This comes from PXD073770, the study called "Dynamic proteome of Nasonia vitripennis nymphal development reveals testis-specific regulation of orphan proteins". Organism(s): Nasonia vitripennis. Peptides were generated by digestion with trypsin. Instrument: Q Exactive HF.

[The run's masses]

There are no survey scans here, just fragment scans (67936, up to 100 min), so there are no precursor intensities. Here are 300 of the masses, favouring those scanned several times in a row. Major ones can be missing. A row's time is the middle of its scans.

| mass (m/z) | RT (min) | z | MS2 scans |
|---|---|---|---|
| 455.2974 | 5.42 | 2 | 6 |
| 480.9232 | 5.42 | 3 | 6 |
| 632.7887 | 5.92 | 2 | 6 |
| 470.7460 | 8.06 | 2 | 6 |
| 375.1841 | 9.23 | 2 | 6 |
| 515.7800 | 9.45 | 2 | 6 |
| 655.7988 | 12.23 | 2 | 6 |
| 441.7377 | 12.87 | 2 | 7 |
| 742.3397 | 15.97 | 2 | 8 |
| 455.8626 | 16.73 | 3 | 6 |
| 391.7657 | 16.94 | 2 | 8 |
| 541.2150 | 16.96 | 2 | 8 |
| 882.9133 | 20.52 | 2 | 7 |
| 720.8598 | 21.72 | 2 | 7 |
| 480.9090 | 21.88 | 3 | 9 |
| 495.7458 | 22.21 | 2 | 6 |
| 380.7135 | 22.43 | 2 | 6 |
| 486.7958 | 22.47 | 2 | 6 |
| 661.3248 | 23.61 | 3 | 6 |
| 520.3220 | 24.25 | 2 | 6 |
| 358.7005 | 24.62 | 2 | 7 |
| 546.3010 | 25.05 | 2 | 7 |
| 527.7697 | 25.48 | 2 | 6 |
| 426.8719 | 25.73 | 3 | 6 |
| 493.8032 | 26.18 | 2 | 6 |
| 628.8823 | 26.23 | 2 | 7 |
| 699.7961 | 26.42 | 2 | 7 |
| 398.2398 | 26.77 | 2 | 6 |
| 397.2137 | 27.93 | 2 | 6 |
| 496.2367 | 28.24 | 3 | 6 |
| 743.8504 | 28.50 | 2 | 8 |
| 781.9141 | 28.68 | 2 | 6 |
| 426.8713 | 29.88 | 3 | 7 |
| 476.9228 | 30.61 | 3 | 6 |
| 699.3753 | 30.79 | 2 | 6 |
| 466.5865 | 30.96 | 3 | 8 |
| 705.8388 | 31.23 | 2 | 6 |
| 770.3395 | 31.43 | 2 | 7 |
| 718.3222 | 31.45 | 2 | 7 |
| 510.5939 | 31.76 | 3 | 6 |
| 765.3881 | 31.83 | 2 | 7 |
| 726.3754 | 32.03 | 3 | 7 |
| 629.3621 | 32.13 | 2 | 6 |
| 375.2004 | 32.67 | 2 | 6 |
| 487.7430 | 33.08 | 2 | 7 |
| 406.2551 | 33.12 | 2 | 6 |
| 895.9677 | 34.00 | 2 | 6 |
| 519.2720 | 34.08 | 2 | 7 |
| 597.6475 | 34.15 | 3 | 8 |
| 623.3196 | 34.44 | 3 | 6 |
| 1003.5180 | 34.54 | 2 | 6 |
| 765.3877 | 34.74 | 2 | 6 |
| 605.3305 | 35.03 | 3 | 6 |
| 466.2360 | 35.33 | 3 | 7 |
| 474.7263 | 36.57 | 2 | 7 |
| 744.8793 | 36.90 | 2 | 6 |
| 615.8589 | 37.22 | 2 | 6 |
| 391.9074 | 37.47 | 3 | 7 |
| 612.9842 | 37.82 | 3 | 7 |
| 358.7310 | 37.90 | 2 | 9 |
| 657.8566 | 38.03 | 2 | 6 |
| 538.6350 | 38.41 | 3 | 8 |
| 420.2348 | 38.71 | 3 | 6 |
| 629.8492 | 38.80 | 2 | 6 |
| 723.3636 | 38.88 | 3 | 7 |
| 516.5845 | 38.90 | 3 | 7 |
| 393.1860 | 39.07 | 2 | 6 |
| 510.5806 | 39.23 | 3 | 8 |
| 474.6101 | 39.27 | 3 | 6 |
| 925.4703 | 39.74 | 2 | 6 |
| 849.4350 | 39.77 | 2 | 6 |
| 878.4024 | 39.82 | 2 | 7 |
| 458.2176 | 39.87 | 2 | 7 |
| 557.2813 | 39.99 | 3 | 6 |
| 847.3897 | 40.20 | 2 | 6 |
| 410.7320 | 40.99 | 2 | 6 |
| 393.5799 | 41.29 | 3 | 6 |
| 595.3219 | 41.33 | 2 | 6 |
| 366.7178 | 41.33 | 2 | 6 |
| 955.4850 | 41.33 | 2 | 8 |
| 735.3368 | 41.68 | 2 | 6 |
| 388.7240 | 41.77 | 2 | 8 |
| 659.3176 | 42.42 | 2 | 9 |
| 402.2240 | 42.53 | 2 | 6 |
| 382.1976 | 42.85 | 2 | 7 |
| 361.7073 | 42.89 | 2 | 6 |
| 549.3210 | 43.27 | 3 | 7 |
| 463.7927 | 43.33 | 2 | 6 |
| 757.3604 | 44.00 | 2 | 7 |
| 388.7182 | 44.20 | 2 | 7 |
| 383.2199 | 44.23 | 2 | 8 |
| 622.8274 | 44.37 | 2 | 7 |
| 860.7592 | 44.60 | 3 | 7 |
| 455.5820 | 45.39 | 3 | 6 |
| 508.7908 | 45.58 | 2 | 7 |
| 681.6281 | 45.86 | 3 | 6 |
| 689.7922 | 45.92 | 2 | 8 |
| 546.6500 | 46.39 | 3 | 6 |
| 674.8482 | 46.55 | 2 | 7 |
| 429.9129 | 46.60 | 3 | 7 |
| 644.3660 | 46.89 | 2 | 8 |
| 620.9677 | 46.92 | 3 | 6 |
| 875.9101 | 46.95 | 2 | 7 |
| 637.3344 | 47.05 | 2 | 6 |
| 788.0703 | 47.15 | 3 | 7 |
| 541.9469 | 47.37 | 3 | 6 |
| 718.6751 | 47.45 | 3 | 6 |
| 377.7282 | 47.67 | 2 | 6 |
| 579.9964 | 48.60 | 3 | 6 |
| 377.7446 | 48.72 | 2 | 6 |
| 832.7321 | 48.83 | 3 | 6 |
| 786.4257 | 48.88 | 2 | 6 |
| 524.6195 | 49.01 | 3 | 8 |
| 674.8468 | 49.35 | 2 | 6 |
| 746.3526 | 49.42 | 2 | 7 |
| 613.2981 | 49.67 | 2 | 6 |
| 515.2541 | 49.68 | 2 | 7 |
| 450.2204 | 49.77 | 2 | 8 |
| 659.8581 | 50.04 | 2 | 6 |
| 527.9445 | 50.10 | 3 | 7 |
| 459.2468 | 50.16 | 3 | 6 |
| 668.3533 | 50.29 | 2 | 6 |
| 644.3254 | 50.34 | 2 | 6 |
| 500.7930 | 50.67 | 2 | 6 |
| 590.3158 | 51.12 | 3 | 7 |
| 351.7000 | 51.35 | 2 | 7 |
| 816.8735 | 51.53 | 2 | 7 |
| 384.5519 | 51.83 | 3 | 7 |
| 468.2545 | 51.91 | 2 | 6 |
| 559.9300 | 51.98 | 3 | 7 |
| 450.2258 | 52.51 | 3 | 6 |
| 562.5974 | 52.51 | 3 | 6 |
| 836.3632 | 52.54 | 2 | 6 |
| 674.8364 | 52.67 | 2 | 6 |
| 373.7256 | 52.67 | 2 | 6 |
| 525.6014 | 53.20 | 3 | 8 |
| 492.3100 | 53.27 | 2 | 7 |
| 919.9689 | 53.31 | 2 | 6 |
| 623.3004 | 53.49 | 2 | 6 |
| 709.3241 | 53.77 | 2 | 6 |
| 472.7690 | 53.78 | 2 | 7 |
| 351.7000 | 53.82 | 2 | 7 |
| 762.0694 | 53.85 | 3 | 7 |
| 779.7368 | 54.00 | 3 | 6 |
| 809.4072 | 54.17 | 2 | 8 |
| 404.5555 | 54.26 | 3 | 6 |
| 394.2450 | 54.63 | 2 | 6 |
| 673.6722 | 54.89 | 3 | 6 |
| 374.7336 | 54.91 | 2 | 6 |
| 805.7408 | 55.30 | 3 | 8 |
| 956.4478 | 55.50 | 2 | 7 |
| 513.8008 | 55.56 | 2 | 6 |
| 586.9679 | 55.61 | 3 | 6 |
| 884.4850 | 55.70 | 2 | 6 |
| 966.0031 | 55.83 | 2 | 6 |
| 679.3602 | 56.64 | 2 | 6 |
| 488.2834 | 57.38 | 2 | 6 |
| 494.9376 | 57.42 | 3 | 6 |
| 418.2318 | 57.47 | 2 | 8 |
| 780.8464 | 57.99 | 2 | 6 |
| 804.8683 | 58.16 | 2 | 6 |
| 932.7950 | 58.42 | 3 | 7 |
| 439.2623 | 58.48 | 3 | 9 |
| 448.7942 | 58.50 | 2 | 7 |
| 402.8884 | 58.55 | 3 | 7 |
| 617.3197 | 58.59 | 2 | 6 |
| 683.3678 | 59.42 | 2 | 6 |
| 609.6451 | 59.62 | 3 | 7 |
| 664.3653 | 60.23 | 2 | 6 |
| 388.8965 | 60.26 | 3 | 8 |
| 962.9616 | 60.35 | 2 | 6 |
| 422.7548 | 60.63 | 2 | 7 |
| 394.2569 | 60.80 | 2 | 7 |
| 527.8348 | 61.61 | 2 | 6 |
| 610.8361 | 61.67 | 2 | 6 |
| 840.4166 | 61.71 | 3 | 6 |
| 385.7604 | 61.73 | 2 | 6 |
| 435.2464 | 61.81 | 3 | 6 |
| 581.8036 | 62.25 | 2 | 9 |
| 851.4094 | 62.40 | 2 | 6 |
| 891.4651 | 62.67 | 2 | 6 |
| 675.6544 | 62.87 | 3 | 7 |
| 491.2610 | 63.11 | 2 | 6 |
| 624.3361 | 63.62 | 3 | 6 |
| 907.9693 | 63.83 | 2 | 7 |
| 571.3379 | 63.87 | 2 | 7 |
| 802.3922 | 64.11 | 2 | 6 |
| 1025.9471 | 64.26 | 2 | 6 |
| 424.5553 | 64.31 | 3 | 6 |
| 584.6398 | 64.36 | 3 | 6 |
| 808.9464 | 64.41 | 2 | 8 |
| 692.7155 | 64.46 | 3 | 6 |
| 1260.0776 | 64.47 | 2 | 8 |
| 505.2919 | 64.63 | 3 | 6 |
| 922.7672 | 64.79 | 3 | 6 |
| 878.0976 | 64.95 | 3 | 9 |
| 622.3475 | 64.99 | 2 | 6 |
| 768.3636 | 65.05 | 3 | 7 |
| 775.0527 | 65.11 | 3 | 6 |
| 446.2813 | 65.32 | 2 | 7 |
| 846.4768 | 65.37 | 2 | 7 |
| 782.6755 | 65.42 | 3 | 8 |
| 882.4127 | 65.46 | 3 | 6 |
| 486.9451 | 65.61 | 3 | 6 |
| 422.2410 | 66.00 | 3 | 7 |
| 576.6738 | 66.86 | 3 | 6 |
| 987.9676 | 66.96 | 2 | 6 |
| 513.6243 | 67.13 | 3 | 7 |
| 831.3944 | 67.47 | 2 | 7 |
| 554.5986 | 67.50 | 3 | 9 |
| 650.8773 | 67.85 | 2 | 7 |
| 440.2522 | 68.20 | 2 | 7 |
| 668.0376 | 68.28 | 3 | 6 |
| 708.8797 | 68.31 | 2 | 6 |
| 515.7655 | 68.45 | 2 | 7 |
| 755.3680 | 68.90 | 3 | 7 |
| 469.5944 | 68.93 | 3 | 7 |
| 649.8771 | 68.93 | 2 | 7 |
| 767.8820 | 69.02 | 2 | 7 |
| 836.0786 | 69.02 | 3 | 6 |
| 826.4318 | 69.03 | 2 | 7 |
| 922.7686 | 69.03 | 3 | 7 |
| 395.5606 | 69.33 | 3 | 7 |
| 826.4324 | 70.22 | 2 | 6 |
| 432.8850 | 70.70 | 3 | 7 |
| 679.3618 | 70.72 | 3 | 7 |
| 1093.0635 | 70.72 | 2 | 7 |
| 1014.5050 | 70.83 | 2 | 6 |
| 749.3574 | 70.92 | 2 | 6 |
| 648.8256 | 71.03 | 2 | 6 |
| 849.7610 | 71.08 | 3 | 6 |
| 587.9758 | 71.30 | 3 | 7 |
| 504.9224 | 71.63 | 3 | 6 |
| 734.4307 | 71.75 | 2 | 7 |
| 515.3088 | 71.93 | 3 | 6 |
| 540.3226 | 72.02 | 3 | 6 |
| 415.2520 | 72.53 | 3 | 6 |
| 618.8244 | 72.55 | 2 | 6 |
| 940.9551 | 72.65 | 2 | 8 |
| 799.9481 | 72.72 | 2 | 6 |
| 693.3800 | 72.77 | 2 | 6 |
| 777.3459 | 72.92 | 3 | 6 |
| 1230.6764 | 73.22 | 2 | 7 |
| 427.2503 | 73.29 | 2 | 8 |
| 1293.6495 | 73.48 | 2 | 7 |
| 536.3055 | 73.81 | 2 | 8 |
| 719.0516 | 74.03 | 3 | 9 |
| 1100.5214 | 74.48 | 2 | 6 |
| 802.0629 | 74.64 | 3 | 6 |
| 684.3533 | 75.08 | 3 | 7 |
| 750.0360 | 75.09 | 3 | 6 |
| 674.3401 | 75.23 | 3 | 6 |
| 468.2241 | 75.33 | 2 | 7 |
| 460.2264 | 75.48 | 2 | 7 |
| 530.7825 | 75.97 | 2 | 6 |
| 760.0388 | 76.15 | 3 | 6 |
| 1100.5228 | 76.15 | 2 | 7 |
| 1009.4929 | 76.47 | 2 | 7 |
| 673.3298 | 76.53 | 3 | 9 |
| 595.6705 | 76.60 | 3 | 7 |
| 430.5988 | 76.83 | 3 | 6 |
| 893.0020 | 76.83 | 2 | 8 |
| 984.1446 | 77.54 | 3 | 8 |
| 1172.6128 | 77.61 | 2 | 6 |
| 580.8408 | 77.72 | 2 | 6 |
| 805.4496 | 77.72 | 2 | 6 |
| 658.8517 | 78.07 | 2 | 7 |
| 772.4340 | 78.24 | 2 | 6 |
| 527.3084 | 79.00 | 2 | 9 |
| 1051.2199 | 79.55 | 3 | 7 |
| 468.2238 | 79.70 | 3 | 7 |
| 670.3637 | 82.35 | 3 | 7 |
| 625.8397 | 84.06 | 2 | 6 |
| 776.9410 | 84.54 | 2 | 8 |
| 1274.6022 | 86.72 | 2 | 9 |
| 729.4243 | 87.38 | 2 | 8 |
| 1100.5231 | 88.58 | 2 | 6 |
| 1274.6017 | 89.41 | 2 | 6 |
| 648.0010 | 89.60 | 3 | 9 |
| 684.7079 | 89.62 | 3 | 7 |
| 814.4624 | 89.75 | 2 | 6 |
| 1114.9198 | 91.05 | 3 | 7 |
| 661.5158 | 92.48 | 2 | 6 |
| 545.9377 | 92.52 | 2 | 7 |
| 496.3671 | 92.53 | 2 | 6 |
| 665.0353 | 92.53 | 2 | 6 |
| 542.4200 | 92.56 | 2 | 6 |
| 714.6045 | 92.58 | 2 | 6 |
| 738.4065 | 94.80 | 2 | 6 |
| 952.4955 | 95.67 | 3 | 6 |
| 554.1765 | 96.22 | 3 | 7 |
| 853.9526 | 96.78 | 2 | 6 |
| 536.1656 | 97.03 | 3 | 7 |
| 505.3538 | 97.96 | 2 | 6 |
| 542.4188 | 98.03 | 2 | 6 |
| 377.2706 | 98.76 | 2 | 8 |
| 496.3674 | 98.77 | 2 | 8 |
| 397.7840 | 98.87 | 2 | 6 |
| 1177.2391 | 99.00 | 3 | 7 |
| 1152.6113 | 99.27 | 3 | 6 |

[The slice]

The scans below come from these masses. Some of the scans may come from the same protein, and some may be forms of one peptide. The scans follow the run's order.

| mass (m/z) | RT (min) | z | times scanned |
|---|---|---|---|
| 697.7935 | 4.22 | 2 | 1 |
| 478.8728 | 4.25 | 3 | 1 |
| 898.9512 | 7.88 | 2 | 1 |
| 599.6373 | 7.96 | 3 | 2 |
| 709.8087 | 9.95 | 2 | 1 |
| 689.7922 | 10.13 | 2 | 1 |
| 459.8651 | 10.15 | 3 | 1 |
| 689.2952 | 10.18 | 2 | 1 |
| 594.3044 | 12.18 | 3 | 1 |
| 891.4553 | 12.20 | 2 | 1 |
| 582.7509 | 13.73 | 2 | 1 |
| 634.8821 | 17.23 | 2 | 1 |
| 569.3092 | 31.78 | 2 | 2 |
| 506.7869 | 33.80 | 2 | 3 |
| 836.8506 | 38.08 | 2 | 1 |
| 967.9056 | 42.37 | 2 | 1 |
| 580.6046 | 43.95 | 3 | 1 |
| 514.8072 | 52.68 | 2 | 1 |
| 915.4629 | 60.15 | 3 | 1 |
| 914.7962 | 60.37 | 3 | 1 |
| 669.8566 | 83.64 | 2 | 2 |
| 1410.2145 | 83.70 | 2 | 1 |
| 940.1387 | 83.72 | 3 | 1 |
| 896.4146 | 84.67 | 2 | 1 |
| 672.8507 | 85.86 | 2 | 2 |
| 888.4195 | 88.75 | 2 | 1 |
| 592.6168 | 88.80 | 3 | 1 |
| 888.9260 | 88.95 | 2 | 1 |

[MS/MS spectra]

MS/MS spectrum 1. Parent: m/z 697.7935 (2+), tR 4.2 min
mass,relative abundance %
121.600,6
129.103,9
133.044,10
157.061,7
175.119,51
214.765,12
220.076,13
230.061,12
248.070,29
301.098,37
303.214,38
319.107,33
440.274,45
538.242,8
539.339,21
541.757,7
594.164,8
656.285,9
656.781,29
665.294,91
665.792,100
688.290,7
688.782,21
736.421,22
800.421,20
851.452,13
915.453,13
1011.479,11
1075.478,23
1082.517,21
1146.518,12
Annotation: {"133.044": "a1", "175.119": "y1", "220.076": "a2", "230.061": "b2-H2O", "248.070": "b2", "301.098": "b3-H2O", "303.214": "y2", "319.107": "b3", "440.274": "y3", "538.242": "y8^2", "539.339": "y4", "594.164": "b5", "665.294": "prec-CH4SO^2", "665.792": "prec-CH4SO^2 M+1", "688.290": "prec-H2O^2", "688.782": "prec-NH3^2", "736.421": "y6-CH4SO", "800.421": "y6", "851.452": "y7-CH4SO", "915.453": "y7", "1011.479": "y8-CH4SO", "1075.478": "y8", "1082.517": "y9-CH4SO", "1146.518": "y9"}
Proposed peptide: C[Carbamidomethyl]SAC[Carbamidomethyl]DM[Oxidation]NVHKR with an M+1 precursor
Estimated confidence: 0.99

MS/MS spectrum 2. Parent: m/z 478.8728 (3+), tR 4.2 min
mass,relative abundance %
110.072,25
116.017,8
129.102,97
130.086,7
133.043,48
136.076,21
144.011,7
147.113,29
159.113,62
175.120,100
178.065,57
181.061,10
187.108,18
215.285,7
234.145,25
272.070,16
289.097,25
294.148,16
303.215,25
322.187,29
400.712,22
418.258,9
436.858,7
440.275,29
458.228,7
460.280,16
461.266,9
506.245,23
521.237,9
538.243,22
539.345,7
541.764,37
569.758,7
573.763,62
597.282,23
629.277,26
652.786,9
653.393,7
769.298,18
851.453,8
Annotation: {"110.072": "immonium H", "133.043": "a1", "175.120": "y1", "272.070": "b2-NH3", "289.097": "b2", "303.215": "y2", "400.712": "y6^2", "440.275": "y3", "458.228": "y7^2", "506.245": "y8-CH4SO^2", "538.243": "y8^2", "539.345": "y4", "541.764": "y9-CH4SO^2", "573.763": "y9^2", "629.277": "y10-NH3^2", "653.393": "y5", "851.453": "y7-CH4SO"}
Proposed peptide: C[Carbamidomethyl]QAC[Carbamidomethyl]DM[Oxidation]NVHKR
Estimated confidence: 0.99

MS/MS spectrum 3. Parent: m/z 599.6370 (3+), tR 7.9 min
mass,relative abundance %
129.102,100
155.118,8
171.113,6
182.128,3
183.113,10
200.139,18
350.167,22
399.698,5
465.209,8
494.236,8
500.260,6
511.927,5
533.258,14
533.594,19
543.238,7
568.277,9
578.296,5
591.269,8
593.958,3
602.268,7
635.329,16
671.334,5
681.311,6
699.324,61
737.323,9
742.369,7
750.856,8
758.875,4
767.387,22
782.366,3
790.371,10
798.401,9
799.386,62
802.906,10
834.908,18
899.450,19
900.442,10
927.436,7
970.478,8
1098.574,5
Annotation: {"129.102": "y1-H2O", "182.128": "b2-H2O", "183.113": "b2-NH3", "200.139": "b2", "350.167": "y6^2", "399.698": "y7^2", "465.209": "y4", "500.260": "b9^2", "533.258": "y14^3", "533.594": "y14^3 M+1", "543.238": "internal PTTQD", "593.958": "prec-NH3^3", "602.268": "y5", "635.329": "y6-CH4SO", "671.334": "internal PTTQDK", "699.324": "y6", "742.369": "b7", "750.856": "y13^2", "767.387": "y14-CH4SO^2", "790.371": "y14-H2O^2", "798.401": "y7", "799.386": "y14^2", "802.906": "y15-CH4SO^2", "834.908": "y15^2", "927.436": "y8", "1098.574": "b10"}
Proposed peptide: KAPTTQDKEVPHNM[Oxidation]GK
Estimated confidence: 0.99

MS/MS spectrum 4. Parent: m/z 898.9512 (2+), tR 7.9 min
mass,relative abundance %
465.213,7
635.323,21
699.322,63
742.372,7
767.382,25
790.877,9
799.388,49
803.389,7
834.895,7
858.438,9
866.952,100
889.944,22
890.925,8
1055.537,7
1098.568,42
Same neutral mass as scan 3, in a different charge state and at about the same time. The peaks in common include scan 3's b7, b10, y4, y6, y14^2 and y15^2.
Annotation: {"465.213": "y4", "635.323": "y6-CH4SO", "699.322": "y6", "742.372": "b7", "767.382": "y14-CH4SO^2", "790.877": "y14-NH3^2", "799.388": "y14^2", "834.895": "y15^2", "866.952": "prec-CH4SO^2", "889.944": "prec-H2O^2", "1055.537": "y9", "1098.568": "b10"}
Proposed peptide: KAPTTQDKEVPHNM[Oxidation]GK
Estimated confidence: 0.90

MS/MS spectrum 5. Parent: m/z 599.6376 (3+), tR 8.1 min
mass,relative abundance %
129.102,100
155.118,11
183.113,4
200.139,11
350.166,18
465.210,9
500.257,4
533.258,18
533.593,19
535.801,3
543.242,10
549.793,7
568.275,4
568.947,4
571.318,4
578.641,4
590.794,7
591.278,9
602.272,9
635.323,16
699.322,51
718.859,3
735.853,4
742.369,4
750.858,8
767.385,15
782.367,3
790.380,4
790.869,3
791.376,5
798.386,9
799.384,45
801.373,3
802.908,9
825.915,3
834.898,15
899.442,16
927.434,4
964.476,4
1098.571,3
Same precursor as scan 3 and at about the same time. Shared peaks include scan 3's y6, y6^2, y7, y8, y13^2, y14^2, y14^3 and y15^2.
Annotation: {"129.102": "y1-H2O", "183.113": "b2-NH3", "200.139": "b2", "350.166": "y6^2", "465.210": "y4", "500.257": "b9^2", "533.258": "y14^3", "533.593": "y14^3 M+1", "543.242": "internal PTTQD", "549.793": "b10^2", "602.272": "y5", "635.323": "y6-CH4SO", "699.322": "y6", "718.859": "y13-CH4SO^2", "742.369": "b7", "750.858": "y13^2", "767.385": "y14-CH4SO^2", "790.380": "y14-H2O^2", "790.869": "y14-NH3^2", "791.376": "y14-NH3^2 M+1", "798.386": "y7", "799.384": "y14^2", "802.908": "y15-CH4SO^2", "834.898": "y15^2", "927.434": "y8", "1098.571": "b10"}
Proposed peptide: KAPTTQDKEVPHNM[Oxidation]GK
Estimated confidence: 0.99

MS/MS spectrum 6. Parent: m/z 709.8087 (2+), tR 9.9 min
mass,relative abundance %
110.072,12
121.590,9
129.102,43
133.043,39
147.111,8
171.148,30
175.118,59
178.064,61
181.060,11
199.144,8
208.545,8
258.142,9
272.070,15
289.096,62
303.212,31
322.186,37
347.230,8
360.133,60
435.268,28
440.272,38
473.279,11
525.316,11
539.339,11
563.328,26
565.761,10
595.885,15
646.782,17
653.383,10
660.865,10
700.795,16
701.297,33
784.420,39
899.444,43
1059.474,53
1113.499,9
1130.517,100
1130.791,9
Against scan 2, the neutral mass is about 15.99 Da lighter. Recurring here: that scan's b2, y1, y2, y3, y4 and y5. Shifted by that mass, divided by the ion's charge: scan 2's y9^2 to 565.761.
Annotation: {"110.072": "immonium H", "133.043": "a1", "175.118": "y1", "272.070": "b2-NH3", "289.096": "b2", "303.212": "y2", "360.133": "b3", "440.272": "y3", "539.339": "y4", "565.761": "y9^2", "653.383": "y5", "700.795": "prec-H2O^2", "701.297": "prec-NH3^2", "784.420": "y6", "899.444": "y7", "1059.474": "y8", "1113.499": "y9-NH3", "1130.517": "y9"}
Proposed peptide: C[Carbamidomethyl]QAC[Carbamidomethyl]DMNVHKR
Estimated confidence: 0.99

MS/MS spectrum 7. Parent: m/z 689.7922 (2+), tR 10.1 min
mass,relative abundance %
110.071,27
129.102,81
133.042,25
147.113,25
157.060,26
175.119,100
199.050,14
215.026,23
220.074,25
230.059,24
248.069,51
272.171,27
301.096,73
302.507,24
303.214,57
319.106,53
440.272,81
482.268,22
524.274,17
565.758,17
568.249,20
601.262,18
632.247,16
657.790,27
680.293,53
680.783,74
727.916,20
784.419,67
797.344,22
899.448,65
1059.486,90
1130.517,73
Annotation: {"110.071": "immonium H", "133.042": "a1", "175.119": "y1", "220.074": "a2", "230.059": "b2-H2O", "248.069": "b2", "301.096": "b3-H2O", "303.214": "y2", "319.106": "b3", "440.272": "y3", "565.758": "y9^2", "680.293": "prec-H2O^2", "680.783": "prec-NH3^2", "784.419": "y6", "899.448": "y7", "1059.486": "y8", "1130.517": "y9"}
Proposed peptide: C[Carbamidomethyl]SAC[Carbamidomethyl]DMNVHKR with an M+1 precursor
Estimated confidence: 0.99

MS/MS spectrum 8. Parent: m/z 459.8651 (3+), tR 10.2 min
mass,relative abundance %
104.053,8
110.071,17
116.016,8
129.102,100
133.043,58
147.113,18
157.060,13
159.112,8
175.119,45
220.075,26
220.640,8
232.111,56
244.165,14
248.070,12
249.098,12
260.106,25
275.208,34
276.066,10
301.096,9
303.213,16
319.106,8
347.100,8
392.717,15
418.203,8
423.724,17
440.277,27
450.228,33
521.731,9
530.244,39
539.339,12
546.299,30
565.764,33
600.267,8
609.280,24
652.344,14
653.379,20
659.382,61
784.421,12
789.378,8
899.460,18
Annotation: {"104.053": "immonium M", "110.071": "immonium H", "133.043": "a1", "175.119": "y1", "220.075": "a2", "220.640": "y3^2", "248.070": "b2", "276.066": "internal C[Carbamidomethyl]D", "301.096": "b3-H2O", "303.213": "y2", "319.106": "b3", "347.100": "internal AC[Carbamidomethyl]D", "392.717": "y6^2", "440.277": "y3", "450.228": "y7^2", "521.731": "y8-NH3^2", "530.244": "y8^2", "539.339": "y4", "565.764": "y9^2", "600.267": "y10-H2O^2", "609.280": "y10^2", "653.379": "y5", "784.421": "y6", "899.460": "y7"}
Proposed peptide: C[Carbamidomethyl]SAC[Carbamidomethyl]DMNVHKR
Estimated confidence: 0.99

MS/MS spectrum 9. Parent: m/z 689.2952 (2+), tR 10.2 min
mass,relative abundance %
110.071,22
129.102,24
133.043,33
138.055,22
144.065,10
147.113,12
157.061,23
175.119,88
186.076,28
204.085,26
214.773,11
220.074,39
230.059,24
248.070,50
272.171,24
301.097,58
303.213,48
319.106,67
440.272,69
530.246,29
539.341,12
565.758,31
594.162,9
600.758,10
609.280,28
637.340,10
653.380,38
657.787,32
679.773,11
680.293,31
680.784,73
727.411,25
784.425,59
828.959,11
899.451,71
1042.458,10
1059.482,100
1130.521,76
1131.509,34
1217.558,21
The same neutral mass as scan 8, at another charge and at about the same time. The peaks in common include scan 8's y3, y4, y5, y6, y7, y8^2, y9^2 and y10^2.
Annotation: {"110.071": "immonium H", "133.043": "a1", "175.119": "y1", "220.074": "a2", "230.059": "b2-H2O", "248.070": "b2", "301.097": "b3-H2O", "303.213": "y2", "319.106": "b3", "440.272": "y3", "530.246": "y8^2", "539.341": "y4", "565.758": "y9^2", "594.162": "b5", "600.758": "y10-NH3^2", "609.280": "y10^2", "653.380": "y5", "680.293": "prec-H2O^2", "680.784": "prec-NH3^2", "784.425": "y6", "899.451": "y7", "1042.458": "y8-NH3", "1059.482": "y8", "1130.521": "y9", "1217.558": "y10"}
Proposed peptide: C[Carbamidomethyl]SAC[Carbamidomethyl]DMNVHKR
Estimated confidence: 0.99

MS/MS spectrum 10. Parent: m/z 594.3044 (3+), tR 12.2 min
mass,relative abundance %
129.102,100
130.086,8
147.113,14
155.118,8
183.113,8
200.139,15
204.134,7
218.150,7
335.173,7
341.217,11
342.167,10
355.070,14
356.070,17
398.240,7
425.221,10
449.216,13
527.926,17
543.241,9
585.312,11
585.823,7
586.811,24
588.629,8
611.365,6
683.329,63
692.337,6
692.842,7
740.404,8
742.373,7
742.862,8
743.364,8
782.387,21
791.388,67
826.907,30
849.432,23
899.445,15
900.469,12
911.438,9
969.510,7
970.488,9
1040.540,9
Compared with scan 4, the neutral mass is about 16.00 Da lighter. Shared peaks include scan 4's b7. Moved by the same mass, divided by the ion's charge: that scan's y4 to 449.216, y6 to 683.329, y14^2 to 791.388, y15^2 to 826.907.
Annotation: {"129.102": "y1-H2O", "130.086": "y1-NH3", "147.113": "y1", "183.113": "b2-NH3", "200.139": "b2", "204.134": "y2", "335.173": "y3", "342.167": "y6^2", "398.240": "b4", "449.216": "y4", "527.926": "y14^3", "543.241": "internal PTTQD", "588.629": "prec-NH3^3", "683.329": "y6", "692.337": "y12^2", "692.842": "y12^2 M+1", "742.373": "b7", "742.862": "y13^2", "743.364": "y13^2 M+1", "791.388": "y14^2", "826.907": "y15^2", "911.438": "y8"}
Proposed peptide: KAPTTQDKEVPHNMGK
Estimated confidence: 0.99

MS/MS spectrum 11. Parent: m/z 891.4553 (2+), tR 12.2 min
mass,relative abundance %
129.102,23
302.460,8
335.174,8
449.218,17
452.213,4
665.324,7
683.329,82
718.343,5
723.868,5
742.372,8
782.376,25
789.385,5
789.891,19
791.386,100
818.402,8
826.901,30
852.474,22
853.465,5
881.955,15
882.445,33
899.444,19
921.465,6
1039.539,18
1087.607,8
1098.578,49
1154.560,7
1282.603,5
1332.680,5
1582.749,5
Annotation: {"129.102": "y1-H2O", "335.174": "y3", "449.218": "y4", "683.329": "y6", "723.868": "b13^2", "742.372": "b7", "782.376": "y14-H2O^2", "789.385": "b14^2", "789.891": "b14^2 M+1", "791.386": "y14^2", "818.402": "y15-NH3^2", "826.901": "y15^2", "881.955": "prec-H2O^2", "882.445": "prec-NH3^2", "1039.539": "y9", "1098.578": "b10", "1154.560": "y10", "1282.603": "y11", "1332.680": "b12"}
Proposed peptide: KAPTTQDKEVPHNMGK with an M+1 precursor
Estimated confidence: 0.99

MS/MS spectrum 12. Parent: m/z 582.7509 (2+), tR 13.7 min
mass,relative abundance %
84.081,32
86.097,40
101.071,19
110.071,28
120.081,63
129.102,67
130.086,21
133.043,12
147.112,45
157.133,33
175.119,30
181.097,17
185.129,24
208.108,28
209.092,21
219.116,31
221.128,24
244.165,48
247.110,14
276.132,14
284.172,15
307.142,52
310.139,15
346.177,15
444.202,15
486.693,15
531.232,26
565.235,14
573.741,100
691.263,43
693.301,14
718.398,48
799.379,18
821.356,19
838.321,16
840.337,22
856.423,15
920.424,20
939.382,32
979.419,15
Annotation: {"84.081": "immonium K-NH3", "101.071": "a1", "110.071": "immonium H", "120.081": "immonium F", "129.102": "y1-H2O", "130.086": "y1-NH3", "133.043": "immonium C(cam)", "147.112": "y1", "208.108": "b2-H2O", "209.092": "b2-NH3", "307.142": "y2", "310.139": "b3-NH3", "346.177": "internal PTF", "444.202": "y3", "531.232": "y4", "573.741": "prec-H2O^2", "691.263": "y5", "838.321": "y6", "840.337": "b7-H2O", "939.382": "y7"}
Proposed peptide: QPTFC[Carbamidomethyl]SHC[Carbamidomethyl]K
Estimated confidence: 0.99

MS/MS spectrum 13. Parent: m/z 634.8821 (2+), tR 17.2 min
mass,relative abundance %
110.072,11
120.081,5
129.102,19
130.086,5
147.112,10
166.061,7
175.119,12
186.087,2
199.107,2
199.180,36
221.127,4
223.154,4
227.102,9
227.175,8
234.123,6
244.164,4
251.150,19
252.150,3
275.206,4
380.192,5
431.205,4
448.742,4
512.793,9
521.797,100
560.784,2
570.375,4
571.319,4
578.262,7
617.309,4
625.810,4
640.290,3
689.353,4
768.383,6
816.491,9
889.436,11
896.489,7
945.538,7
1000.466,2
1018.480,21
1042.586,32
Annotation: {"129.102": "y1-H2O", "130.086": "y1-NH3", "147.112": "y1", "199.107": "internal PE-CO", "199.180": "a2", "227.102": "internal PE", "227.175": "b2", "275.206": "y2", "512.793": "y9-H2O^2", "521.797": "y9^2", "640.290": "internal PEGENI", "816.491": "y7", "945.538": "y8", "1042.586": "y9"}
Proposed peptide: LIPEGENIKKK
Estimated confidence: 0.90

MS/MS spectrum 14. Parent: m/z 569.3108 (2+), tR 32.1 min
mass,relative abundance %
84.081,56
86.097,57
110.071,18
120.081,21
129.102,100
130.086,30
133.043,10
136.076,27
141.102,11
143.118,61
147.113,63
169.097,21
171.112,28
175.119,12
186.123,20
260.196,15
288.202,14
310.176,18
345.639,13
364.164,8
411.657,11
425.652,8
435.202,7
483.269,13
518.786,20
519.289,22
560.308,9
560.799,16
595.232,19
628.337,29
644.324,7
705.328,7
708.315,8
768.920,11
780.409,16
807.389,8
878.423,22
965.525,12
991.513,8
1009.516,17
Annotation: {"84.081": "immonium K-NH3", "86.097": "immonium L/I", "129.102": "y1-H2O", "130.086": "y1-NH3", "136.076": "immonium Y", "147.113": "y1", "169.097": "b2-NH3", "186.123": "b2", "260.196": "y2", "560.308": "prec-H2O^2", "560.799": "prec-NH3^2", "644.324": "b6", "807.389": "b7", "878.423": "b8", "991.513": "b9", "1009.516": "y9"}
Proposed peptide: KGTDELYAIK
Estimated confidence: 0.99
Apparently also in the isolation window: HWHNDC[Carbamidomethyl]FIC[Carbamidomethyl]AGC[Carbamidomethyl]K (3+), giving y3 364.164, y4 435.202, y5 595.232, y6 708.315

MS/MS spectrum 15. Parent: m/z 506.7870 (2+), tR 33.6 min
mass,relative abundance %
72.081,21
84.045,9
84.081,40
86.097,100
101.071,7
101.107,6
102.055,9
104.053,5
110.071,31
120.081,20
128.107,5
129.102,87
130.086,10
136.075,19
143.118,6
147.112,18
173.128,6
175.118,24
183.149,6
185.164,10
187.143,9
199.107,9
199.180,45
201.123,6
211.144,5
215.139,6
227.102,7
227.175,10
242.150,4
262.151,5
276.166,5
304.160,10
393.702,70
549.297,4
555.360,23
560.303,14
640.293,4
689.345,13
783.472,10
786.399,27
Compared with scan 13, this peptide measures about 256.19 Da lighter. Recurring here: scan 13's b2 and y1. Moved by the same mass, divided by the ion's charge: scan 13's y7 to 560.303 (y5 here), y8 to 689.345 (y6 here), y9 to 786.399 (y7 here), y9^2 to 393.702 (y7^2 here).
Annotation: {"84.045": "immonium E-H2O", "84.081": "immonium K-NH3", "86.097": "immonium L/I", "101.107": "immonium K", "102.055": "immonium E", "129.102": "y1-H2O", "130.086": "y1-NH3", "147.112": "y1", "183.149": "internal IP-CO", "199.107": "internal PE-CO", "199.180": "a2", "211.144": "internal IP", "227.102": "internal PE", "227.175": "b2", "393.702": "y7^2", "560.303": "y5", "640.293": "internal PEGENI", "689.345": "y6", "786.399": "y7"}
Proposed peptide: LIPEGENIK
Estimated confidence: 0.99

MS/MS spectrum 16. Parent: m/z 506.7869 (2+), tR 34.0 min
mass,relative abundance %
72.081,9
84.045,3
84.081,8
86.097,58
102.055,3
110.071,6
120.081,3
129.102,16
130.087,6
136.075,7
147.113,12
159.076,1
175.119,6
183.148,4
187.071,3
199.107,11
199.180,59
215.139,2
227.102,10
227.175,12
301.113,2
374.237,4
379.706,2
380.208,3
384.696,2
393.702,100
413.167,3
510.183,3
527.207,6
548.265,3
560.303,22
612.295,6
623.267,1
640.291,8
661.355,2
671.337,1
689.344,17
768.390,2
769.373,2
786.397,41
The same precursor as scan 15 and at about the same time. The peaks in common include that scan's b2, y1, y5, y6, y7 and y7^2.
Annotation: {"84.045": "immonium E-H2O", "84.081": "immonium K-NH3", "86.097": "immonium L/I", "102.055": "immonium E", "129.102": "y1-H2O", "130.087": "y1-NH3", "147.113": "y1", "159.076": "internal EG-CO", "187.071": "internal EG", "199.107": "internal PE-CO", "199.180": "a2", "227.102": "internal PE", "227.175": "b2", "301.113": "internal GEN", "374.237": "y3", "384.696": "y7-H2O^2", "393.702": "y7^2", "413.167": "internal PEGE", "527.207": "internal PEGEN", "560.303": "y5", "640.291": "internal PEGENI", "671.337": "y6-H2O", "689.344": "y6", "768.390": "y7-H2O", "769.373": "y7-NH3", "786.397": "y7"}
Proposed peptide: LIPEGENIK
Estimated confidence: 0.99

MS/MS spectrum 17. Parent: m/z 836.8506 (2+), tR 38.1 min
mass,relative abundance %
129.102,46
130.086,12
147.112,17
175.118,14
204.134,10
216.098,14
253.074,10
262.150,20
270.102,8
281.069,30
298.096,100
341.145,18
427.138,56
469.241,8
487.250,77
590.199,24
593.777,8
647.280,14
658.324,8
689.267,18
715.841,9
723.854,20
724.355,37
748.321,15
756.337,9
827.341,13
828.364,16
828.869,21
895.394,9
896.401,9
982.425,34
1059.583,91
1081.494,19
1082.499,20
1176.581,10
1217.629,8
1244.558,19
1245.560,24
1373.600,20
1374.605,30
Annotation: {"129.102": "y1-H2O", "130.086": "y1-NH3", "147.112": "y1", "270.102": "a2", "298.096": "b2", "341.145": "internal PGAD", "427.138": "b3", "469.241": "y5-H2O", "487.250": "y5", "590.199": "b4", "647.280": "y6", "689.267": "b5", "748.321": "y7", "827.341": "prec-NH3^2", "895.394": "y8", "896.401": "y8 M+1", "982.425": "y9", "1081.494": "y10", "1082.499": "y10 M+1", "1244.558": "y11", "1245.560": "y11 M+1", "1373.600": "y12", "1374.605": "y12 M+1"}
Proposed peptide: C[Carbamidomethyl]HEYVSFTC[Carbamidomethyl]PGADK with an M+2 precursor
Estimated confidence: 0.99

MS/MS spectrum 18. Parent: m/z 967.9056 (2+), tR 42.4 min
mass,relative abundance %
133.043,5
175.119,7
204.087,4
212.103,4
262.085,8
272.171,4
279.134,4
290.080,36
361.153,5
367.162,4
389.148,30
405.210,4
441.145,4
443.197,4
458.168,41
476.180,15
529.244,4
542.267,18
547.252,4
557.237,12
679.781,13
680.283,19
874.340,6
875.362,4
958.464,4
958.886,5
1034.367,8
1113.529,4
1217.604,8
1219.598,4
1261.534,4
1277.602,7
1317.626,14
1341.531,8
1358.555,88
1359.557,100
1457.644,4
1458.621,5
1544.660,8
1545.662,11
Annotation: {"133.043": "a1", "175.119": "y1", "212.103": "internal PN", "262.085": "a2", "290.080": "b2", "361.153": "a3", "389.148": "b3", "405.210": "y3", "458.168": "b4-H2O", "476.180": "b4", "542.267": "y4", "557.237": "b5-H2O", "679.781": "y11^2", "680.283": "y11^2 M+1", "874.340": "y7", "1034.367": "y8", "1341.531": "y11-NH3", "1358.555": "y11", "1359.557": "y11 M+1", "1544.660": "y13", "1545.662": "y13 M+1"}
Proposed peptide: C[Carbamidomethyl]EVSVPNLC[Carbamidomethyl]GC[Carbamidomethyl]DHTER with an M+2 precursor
Estimated confidence: 0.99

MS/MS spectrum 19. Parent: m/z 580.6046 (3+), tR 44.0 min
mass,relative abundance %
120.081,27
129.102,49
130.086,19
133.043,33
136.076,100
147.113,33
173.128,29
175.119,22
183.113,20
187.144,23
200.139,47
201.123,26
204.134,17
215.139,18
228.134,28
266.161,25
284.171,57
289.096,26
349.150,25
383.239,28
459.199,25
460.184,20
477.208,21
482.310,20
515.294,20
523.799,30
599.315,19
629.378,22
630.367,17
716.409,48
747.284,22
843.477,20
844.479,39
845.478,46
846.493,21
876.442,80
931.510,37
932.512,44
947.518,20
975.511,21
Annotation: {"120.081": "immonium F", "129.102": "y1-H2O", "130.086": "y1-NH3", "133.043": "immonium C(cam)", "136.076": "immonium Y", "147.113": "y1", "200.139": "internal QV-CO", "228.134": "internal QV", "266.161": "y2-H2O", "284.171": "y2", "289.096": "internal QC[Carbamidomethyl]", "349.150": "b3", "383.239": "y3", "459.199": "b4-H2O", "460.184": "b4-NH3", "477.208": "b4", "482.310": "y4", "629.378": "y5", "716.409": "y6", "747.284": "b6-H2O", "876.442": "y7", "975.511": "y8"}
Proposed peptide: QGYQC[Carbamidomethyl]QVC[Carbamidomethyl]SFVVHK
Estimated confidence: 0.99

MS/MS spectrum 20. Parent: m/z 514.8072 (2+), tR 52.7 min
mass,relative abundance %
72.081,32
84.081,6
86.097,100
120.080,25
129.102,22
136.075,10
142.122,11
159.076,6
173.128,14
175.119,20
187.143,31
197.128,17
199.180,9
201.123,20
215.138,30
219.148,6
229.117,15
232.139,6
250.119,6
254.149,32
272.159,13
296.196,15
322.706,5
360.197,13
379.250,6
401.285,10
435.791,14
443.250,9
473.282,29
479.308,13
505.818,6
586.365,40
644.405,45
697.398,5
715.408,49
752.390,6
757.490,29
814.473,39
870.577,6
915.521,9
Annotation: {"72.081": "immonium V", "86.097": "immonium L/I", "173.128": "internal TV-CO", "175.119": "y1", "187.143": "a2", "197.128": "b2-H2O", "201.123": "internal TV", "215.138": "b2", "229.117": "internal VE", "232.139": "y2", "296.196": "b3-H2O", "360.197": "y3", "443.250": "b4", "473.282": "y4", "586.365": "y5", "697.398": "y6-H2O", "715.408": "y6", "814.473": "y7", "915.521": "y8"}
Proposed peptide: LTVEIIQGR
Estimated confidence: 0.99
Apparently also in the isolation window: ASLLKDIIR (2+), giving b2 159.076, b3 272.159, y3 401.285, y5 644.405, y6 757.490, y7 870.577

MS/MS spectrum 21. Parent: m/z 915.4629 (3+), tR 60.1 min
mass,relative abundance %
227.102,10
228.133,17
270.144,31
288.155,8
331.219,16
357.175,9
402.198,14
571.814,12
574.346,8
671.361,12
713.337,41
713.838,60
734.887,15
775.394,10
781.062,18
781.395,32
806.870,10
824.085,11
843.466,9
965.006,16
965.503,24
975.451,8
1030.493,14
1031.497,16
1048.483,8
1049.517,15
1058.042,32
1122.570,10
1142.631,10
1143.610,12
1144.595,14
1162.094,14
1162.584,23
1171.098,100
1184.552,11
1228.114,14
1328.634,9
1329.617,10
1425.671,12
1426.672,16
Annotation: {"227.102": "internal PE", "228.133": "internal LN", "270.144": "b3-H2O", "288.155": "b3", "331.219": "y2", "402.198": "b4", "571.814": "y9^2", "574.346": "y4", "671.361": "y5-H2O", "843.466": "y14^2", "965.006": "y16^2", "965.503": "y16^2 M+1", "1049.517": "y17-NH3^2", "1058.042": "y17^2", "1122.570": "y18^2", "1142.631": "y9", "1162.094": "y19-H2O^2", "1162.584": "y19-NH3^2", "1171.098": "y19^2", "1228.114": "y20^2"}
Proposed peptide: SSLNPEWNETITIDLKPDDKDRR with an M+2 precursor
Estimated confidence: 0.90

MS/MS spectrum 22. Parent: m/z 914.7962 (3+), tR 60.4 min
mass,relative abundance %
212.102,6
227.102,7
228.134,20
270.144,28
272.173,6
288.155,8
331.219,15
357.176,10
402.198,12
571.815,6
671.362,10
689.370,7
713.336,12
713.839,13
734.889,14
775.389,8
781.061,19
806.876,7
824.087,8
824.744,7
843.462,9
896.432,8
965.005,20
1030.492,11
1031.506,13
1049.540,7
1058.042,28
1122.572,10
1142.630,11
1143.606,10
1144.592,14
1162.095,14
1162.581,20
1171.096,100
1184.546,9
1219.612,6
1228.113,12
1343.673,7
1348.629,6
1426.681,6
Annotation: {"212.102": "internal NP", "227.102": "internal PE", "228.134": "internal LN", "270.144": "b3-H2O", "288.155": "b3", "331.219": "y2", "402.198": "b4", "571.815": "y9^2", "671.362": "y5-H2O", "689.370": "y5", "843.462": "y14^2", "965.005": "y16^2", "1049.540": "y17-NH3^2", "1058.042": "y17^2", "1122.572": "y18^2", "1142.630": "y9", "1162.095": "y19-H2O^2", "1162.581": "y19-NH3^2", "1171.096": "y19^2", "1219.612": "y20-NH3^2", "1228.113": "y20^2"}
Proposed peptide: SSLNPEWNETITIDLKPDDKDRR
Estimated confidence: 0.90

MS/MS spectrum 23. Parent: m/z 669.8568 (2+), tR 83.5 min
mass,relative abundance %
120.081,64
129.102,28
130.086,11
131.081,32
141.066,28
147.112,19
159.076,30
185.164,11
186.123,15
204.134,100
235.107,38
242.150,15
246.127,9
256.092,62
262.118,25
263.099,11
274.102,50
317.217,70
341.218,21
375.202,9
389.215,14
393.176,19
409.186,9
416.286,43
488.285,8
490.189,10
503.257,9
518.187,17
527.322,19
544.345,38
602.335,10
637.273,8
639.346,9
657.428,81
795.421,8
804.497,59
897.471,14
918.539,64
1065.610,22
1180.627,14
Annotation: {"120.081": "immonium F", "129.102": "y1-H2O", "130.086": "y1-NH3", "131.081": "a2", "141.066": "b2-H2O", "147.112": "y1", "159.076": "b2", "186.123": "y2-H2O", "204.134": "y2", "242.150": "internal LQ", "256.092": "b3-H2O", "262.118": "internal FN", "274.102": "b3", "317.217": "y3", "341.218": "internal LQV", "375.202": "internal NFL", "389.215": "internal FLQ", "409.186": "internal FNF", "416.286": "y4", "488.285": "internal FLQV", "503.257": "internal NFLQ", "518.187": "b5-NH3", "527.322": "y5-NH3", "544.345": "y5", "657.428": "y6", "804.497": "y7", "918.539": "y8", "1065.610": "y9", "1180.627": "y10"}
Proposed peptide: ASDFNFLQVLGK
Estimated confidence: 0.99

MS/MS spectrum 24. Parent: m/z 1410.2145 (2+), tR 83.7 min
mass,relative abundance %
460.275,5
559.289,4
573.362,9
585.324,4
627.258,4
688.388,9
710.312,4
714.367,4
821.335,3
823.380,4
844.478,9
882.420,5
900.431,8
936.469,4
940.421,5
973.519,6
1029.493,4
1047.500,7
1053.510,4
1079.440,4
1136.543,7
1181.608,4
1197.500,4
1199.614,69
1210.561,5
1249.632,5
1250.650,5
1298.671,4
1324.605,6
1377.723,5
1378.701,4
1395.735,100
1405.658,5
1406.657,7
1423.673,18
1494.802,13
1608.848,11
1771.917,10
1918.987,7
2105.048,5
Annotation: {"460.275": "y4", "573.362": "y5", "585.324": "b5", "627.258": "internal PEEGVD", "688.388": "y6", "714.367": "b6", "844.478": "y8", "882.420": "b8-H2O", "900.431": "b8", "973.519": "y9", "1029.493": "b9-H2O", "1047.500": "b9", "1181.608": "y11-H2O", "1199.614": "y11", "1210.561": "b10", "1324.605": "b11", "1377.723": "y13-H2O", "1378.701": "y13-NH3", "1395.735": "y13", "1405.658": "b12-H2O", "1406.657": "b12-NH3", "1423.673": "b12", "1494.802": "y14", "1608.848": "y15", "1771.917": "y16", "1918.987": "y17", "2105.048": "y19"}
Proposed peptide: LLTQEEGEFYNVPVPEEGVDLAELK with an M+1 precursor
Estimated confidence: 0.99

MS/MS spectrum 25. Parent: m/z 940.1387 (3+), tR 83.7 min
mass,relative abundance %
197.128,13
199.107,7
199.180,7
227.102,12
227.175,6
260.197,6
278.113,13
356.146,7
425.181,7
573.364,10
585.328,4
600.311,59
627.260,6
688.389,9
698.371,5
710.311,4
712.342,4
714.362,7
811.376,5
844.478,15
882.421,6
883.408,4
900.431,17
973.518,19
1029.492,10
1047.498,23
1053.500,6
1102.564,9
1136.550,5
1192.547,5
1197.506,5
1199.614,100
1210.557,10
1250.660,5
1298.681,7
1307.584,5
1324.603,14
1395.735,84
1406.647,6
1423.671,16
Annotation: {"197.128": "internal VP", "199.107": "internal PE-CO", "199.180": "a2", "227.102": "internal PE", "227.175": "b2", "260.197": "y2", "278.113": "internal YN", "356.146": "internal PEE", "425.181": "internal FYN", "573.364": "y5", "585.328": "b5", "600.311": "y11^2", "627.260": "internal PEEGVD", "688.389": "y6", "698.371": "y13^2", "714.362": "b6", "844.478": "y8", "882.421": "b8-H2O", "883.408": "b8-NH3", "900.431": "b8", "973.518": "y9", "1029.492": "b9-H2O", "1047.498": "b9", "1102.564": "y10", "1192.547": "b10-H2O", "1199.614": "y11", "1210.557": "b10", "1298.681": "y12", "1307.584": "b11-NH3", "1324.603": "b11", "1395.735": "y13", "1406.647": "b12-NH3", "1423.671": "b12"}
Proposed peptide: LLTQEEGEFYNVPVPEEGVDLAELK
Estimated confidence: 0.99

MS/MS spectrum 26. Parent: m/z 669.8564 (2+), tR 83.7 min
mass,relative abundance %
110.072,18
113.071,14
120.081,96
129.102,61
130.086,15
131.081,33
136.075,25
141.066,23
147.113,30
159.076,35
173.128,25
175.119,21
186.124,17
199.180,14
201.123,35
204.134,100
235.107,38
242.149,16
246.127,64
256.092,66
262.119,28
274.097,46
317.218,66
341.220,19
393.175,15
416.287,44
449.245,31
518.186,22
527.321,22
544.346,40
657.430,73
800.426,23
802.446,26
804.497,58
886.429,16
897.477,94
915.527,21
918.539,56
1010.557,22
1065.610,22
The same precursor as scan 23 and at about the same time. Shared peaks include scan 23's y2, y3, y4, y5, y6, y7, y8 and y9.
Annotation: {"120.081": "immonium F", "129.102": "y1-H2O", "130.086": "y1-NH3", "131.081": "a2", "141.066": "b2-H2O", "147.113": "y1", "159.076": "b2", "186.124": "y2-H2O", "204.134": "y2", "242.149": "internal LQ", "256.092": "b3-H2O", "262.119": "internal FN", "317.218": "y3", "341.220": "internal LQV", "416.287": "y4", "518.186": "b5-NH3", "527.321": "y5-NH3", "544.346": "y5", "657.430": "y6", "804.497": "y7", "918.539": "y8", "1065.610": "y9"}
Proposed peptide: ASDFNFLQVLGK
Estimated confidence: 0.99
Apparently also in the isolation window: C[Carbamidomethyl]LIEALDAILPPSRPTDK (3+), giving y7 800.426, b8 886.429, y8 897.477, y9 1010.557

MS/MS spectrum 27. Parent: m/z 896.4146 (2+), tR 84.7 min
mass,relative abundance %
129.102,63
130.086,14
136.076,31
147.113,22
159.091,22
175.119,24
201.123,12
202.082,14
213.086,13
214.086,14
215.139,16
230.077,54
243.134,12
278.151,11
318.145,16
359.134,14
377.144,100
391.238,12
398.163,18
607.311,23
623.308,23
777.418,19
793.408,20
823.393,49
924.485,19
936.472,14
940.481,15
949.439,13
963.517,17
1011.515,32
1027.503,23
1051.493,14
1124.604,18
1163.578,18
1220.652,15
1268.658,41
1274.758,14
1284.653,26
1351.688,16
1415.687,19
Annotation: {"129.102": "y1-H2O", "130.086": "y1-NH3", "147.113": "y1", "201.123": "internal SL", "202.082": "a2", "215.139": "internal EL-CO", "230.077": "b2", "243.134": "internal EL", "278.151": "y2", "359.134": "b3-H2O", "377.144": "b3", "391.238": "y3", "607.311": "y5", "777.418": "y7", "924.485": "y8", "1011.515": "y9", "1124.604": "y10", "1268.658": "y12", "1351.688": "y13-CH4SO", "1415.687": "y13"}
Proposed peptide: NDFM[Oxidation]GSLSFGISELMK
Estimated confidence: 0.99

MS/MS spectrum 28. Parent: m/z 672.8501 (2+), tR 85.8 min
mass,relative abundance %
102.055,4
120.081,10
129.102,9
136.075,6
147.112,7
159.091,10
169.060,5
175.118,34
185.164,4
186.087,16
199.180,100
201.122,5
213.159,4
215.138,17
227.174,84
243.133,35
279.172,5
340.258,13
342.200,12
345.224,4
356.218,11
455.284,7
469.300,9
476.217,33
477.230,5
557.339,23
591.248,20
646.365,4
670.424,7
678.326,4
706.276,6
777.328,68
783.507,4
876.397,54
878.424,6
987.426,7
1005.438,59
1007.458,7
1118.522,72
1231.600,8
Annotation: {"102.055": "immonium E", "159.091": "immonium W", "175.118": "y1", "199.180": "a2", "215.138": "internal LE-CO", "227.174": "b2", "243.133": "internal LE", "340.258": "b3", "342.200": "internal LEV", "356.218": "internal LLE", "455.284": "internal LLEV", "469.300": "b4", "591.248": "y4", "777.328": "y5", "876.397": "y6", "987.426": "y7-H2O", "1005.438": "y7", "1118.522": "y8", "1231.600": "y9"}
Proposed peptide: LLLEVWDWDR
Estimated confidence: 0.99

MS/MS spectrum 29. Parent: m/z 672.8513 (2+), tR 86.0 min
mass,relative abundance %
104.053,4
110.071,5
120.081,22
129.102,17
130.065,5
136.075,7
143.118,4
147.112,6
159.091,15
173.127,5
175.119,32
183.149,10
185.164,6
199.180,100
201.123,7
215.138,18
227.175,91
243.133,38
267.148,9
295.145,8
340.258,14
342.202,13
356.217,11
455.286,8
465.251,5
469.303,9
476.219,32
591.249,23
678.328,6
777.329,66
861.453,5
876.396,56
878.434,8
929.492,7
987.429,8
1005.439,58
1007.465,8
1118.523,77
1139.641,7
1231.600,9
Same precursor as scan 28 and at about the same time. Shared peaks include scan 28's b4, y1, y4, y5, y6, y7, y8 and y9.
Annotation: {"159.091": "immonium W", "175.119": "y1", "199.180": "a2", "215.138": "internal LE-CO", "227.175": "b2", "243.133": "internal LE", "340.258": "b3", "342.202": "internal LEV", "356.217": "internal LLE", "455.286": "internal LLEV", "469.303": "b4", "476.219": "y3", "591.249": "y4", "777.329": "y5", "876.396": "y6", "987.429": "y7-H2O", "1005.439": "y7", "1118.523": "y8", "1231.600": "y9"}
Proposed peptide: LLLEVWDWDR
Estimated confidence: 0.99

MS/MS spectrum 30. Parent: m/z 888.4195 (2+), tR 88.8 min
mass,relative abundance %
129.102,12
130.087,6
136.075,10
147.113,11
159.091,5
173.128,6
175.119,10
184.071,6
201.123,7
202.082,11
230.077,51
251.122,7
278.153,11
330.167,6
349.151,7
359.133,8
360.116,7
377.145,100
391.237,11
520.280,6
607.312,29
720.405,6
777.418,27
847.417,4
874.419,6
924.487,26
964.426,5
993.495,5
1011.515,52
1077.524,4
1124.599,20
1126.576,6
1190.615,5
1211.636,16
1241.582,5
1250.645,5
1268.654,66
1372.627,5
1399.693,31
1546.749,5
Compared with scan 27, the neutral mass is about 15.99 Da lighter. Shared peaks include that scan's y2, y3, y5, y7, y8, y9, y10 and y12. Shifted by that mass: that scan's y13 to 1399.693.
Annotation: {"129.102": "y1-H2O", "130.087": "y1-NH3", "147.113": "y1", "173.128": "internal SL-CO", "201.123": "internal SL", "202.082": "a2", "230.077": "b2", "278.153": "y2", "330.167": "internal ISE", "349.151": "a3", "359.133": "b3-H2O", "360.116": "b3-NH3", "377.145": "b3", "391.237": "y3", "520.280": "y4", "607.312": "y5", "777.418": "y7", "924.487": "y8", "1011.515": "y9", "1124.599": "y10", "1211.636": "y11", "1250.645": "y12-H2O", "1268.654": "y12", "1399.693": "y13", "1546.749": "y14"}
Proposed peptide: NDFMGSLSFGISELMK
Estimated confidence: 0.99

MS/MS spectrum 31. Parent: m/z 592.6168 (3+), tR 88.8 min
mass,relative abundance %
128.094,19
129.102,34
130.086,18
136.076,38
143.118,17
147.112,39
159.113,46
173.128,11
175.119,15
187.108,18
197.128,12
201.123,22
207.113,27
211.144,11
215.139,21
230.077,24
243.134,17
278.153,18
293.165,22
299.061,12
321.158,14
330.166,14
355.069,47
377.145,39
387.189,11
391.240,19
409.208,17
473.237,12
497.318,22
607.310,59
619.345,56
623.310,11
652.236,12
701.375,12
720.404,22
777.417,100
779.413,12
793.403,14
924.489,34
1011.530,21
The same neutral mass as scan 30, at another charge and at about the same time. Recurring here: that scan's b2, b3, y1, y2, y3, y5, y7 and y8.
Annotation: {"129.102": "y1-H2O", "130.086": "y1-NH3", "147.112": "y1", "173.128": "internal SL-CO", "201.123": "internal SL", "215.139": "internal EL-CO", "230.077": "b2", "243.134": "internal EL", "278.153": "y2", "330.166": "internal ISE", "377.145": "b3", "387.189": "internal GISE", "391.240": "y3", "607.310": "y5", "652.236": "b6", "777.417": "y7", "924.489": "y8"}
Proposed peptide: NDFMGSLSFGISELMK
Estimated confidence: 0.99

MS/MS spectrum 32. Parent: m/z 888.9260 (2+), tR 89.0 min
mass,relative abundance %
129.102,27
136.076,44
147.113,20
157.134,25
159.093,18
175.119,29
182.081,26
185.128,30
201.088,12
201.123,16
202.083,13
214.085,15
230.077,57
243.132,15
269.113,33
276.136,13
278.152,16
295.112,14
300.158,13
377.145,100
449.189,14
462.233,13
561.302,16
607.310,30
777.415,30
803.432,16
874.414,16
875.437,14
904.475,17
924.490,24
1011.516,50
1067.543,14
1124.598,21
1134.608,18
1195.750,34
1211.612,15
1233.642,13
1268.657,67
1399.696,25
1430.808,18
Annotation: {"129.102": "y1-H2O", "147.113": "y1", "201.123": "internal SL", "202.083": "a2", "230.077": "b2", "243.132": "internal EL", "278.152": "y2", "377.145": "b3", "607.310": "y5", "777.415": "y7", "924.490": "y8", "1011.516": "y9", "1124.598": "y10", "1268.657": "y12", "1399.696": "y13"}
Proposed peptide: NDFMGSLSFGISELMK with an M+1 precursor
Estimated confidence: 0.99

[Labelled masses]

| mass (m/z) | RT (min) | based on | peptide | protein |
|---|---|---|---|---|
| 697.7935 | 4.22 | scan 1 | C[Carbamidomethyl]SAC[Carbamidomethyl]DM[Oxidation]NVHKR with an M+1 precursor | Protein kinase C (A0A7M7LQG2) |
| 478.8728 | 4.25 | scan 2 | C[Carbamidomethyl]QAC[Carbamidomethyl]DM[Oxidation]NVHKR | a variant or close relative of Protein kinase C (A0A7M7LQG2) |
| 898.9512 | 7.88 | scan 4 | KAPTTQDKEVPHNM[Oxidation]GK | Protein kinase C (A0A7M7LQG2) |
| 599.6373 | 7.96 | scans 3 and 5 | KAPTTQDKEVPHNM[Oxidation]GK | Protein kinase C (A0A7M7LQG2) |
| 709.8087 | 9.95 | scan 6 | C[Carbamidomethyl]QAC[Carbamidomethyl]DMNVHKR | a variant or close relative of Protein kinase C (A0A7M7LQG2) |
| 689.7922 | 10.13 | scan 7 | C[Carbamidomethyl]SAC[Carbamidomethyl]DMNVHKR with an M+1 precursor | Protein kinase C (A0A7M7LQG2) |
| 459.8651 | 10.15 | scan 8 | C[Carbamidomethyl]SAC[Carbamidomethyl]DMNVHKR | Protein kinase C (A0A7M7LQG2) |
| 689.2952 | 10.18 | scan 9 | C[Carbamidomethyl]SAC[Carbamidomethyl]DMNVHKR | Protein kinase C (A0A7M7LQG2) |
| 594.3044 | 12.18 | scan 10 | KAPTTQDKEVPHNMGK | Protein kinase C (A0A7M7LQG2) |
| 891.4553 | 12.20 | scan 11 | KAPTTQDKEVPHNMGK with an M+1 precursor | Protein kinase C (A0A7M7LQG2) |
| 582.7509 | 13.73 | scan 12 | QPTFC[Carbamidomethyl]SHC[Carbamidomethyl]K | Protein kinase C (A0A7M7LQG2) |
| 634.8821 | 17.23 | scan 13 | LIPEGENIKKK | Protein kinase C (A0A7M7LQG2) |
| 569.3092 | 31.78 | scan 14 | KGTDELYAIK | Protein kinase C (A0A7M7LQG2) |
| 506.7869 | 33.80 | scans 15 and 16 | LIPEGENIK | Protein kinase C (A0A7M7LQG2) |
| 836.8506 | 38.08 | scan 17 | C[Carbamidomethyl]HEYVSFTC[Carbamidomethyl]PGADK with an M+2 precursor | Protein kinase C (A0A7M7LQG2) |
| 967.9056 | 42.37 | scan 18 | C[Carbamidomethyl]EVSVPNLC[Carbamidomethyl]GC[Carbamidomethyl]DHTER with an M+2 precursor | Protein kinase C (A0A7M7LQG2) |
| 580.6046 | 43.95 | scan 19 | QGYQC[Carbamidomethyl]QVC[Carbamidomethyl]SFVVHK | Protein kinase C (A0A7M7LQG2) |
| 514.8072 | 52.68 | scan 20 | LTVEIIQGR | Protein kinase C (A0A7M7LQG2) |
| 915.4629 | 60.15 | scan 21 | SSLNPEWNETITIDLKPDDKDRR with an M+2 precursor | Protein kinase C (A0A7M7LQG2) |
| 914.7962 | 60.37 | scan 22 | SSLNPEWNETITIDLKPDDKDRR | Protein kinase C (A0A7M7LQG2) |
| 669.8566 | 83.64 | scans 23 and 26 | ASDFNFLQVLGK | Protein kinase C (A0A7M7LQG2) |
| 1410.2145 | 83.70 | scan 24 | LLTQEEGEFYNVPVPEEGVDLAELK with an M+1 precursor | Protein kinase C (A0A7M7LQG2) |
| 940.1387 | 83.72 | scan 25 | LLTQEEGEFYNVPVPEEGVDLAELK | Protein kinase C (A0A7M7LQG2) |
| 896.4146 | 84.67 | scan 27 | NDFM[Oxidation]GSLSFGISELMK | Protein kinase C (A0A7M7LQG2) |
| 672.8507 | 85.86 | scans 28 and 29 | LLLEVWDWDR | Protein kinase C (A0A7M7LQG2) |
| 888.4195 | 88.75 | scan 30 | NDFMGSLSFGISELMK | Protein kinase C (A0A7M7LQG2) |
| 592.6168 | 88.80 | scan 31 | NDFMGSLSFGISELMK | Protein kinase C (A0A7M7LQG2) |
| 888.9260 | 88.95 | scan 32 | NDFMGSLSFGISELMK with an M+1 precursor | Protein kinase C (A0A7M7LQG2) |

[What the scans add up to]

- Scans 1, 2, 3, 4, 5, 6, 7, 8, 9, 10, 11, 12, 13, 14, 15, 16, 17, 18, 19, 20, 21, 22, 23, 24, 25, 26, 27, 28, 29, 30, 31 and 32: 16 peptides of Protein kinase C (100116629, A0A7M7LQG2) or of its close relatives.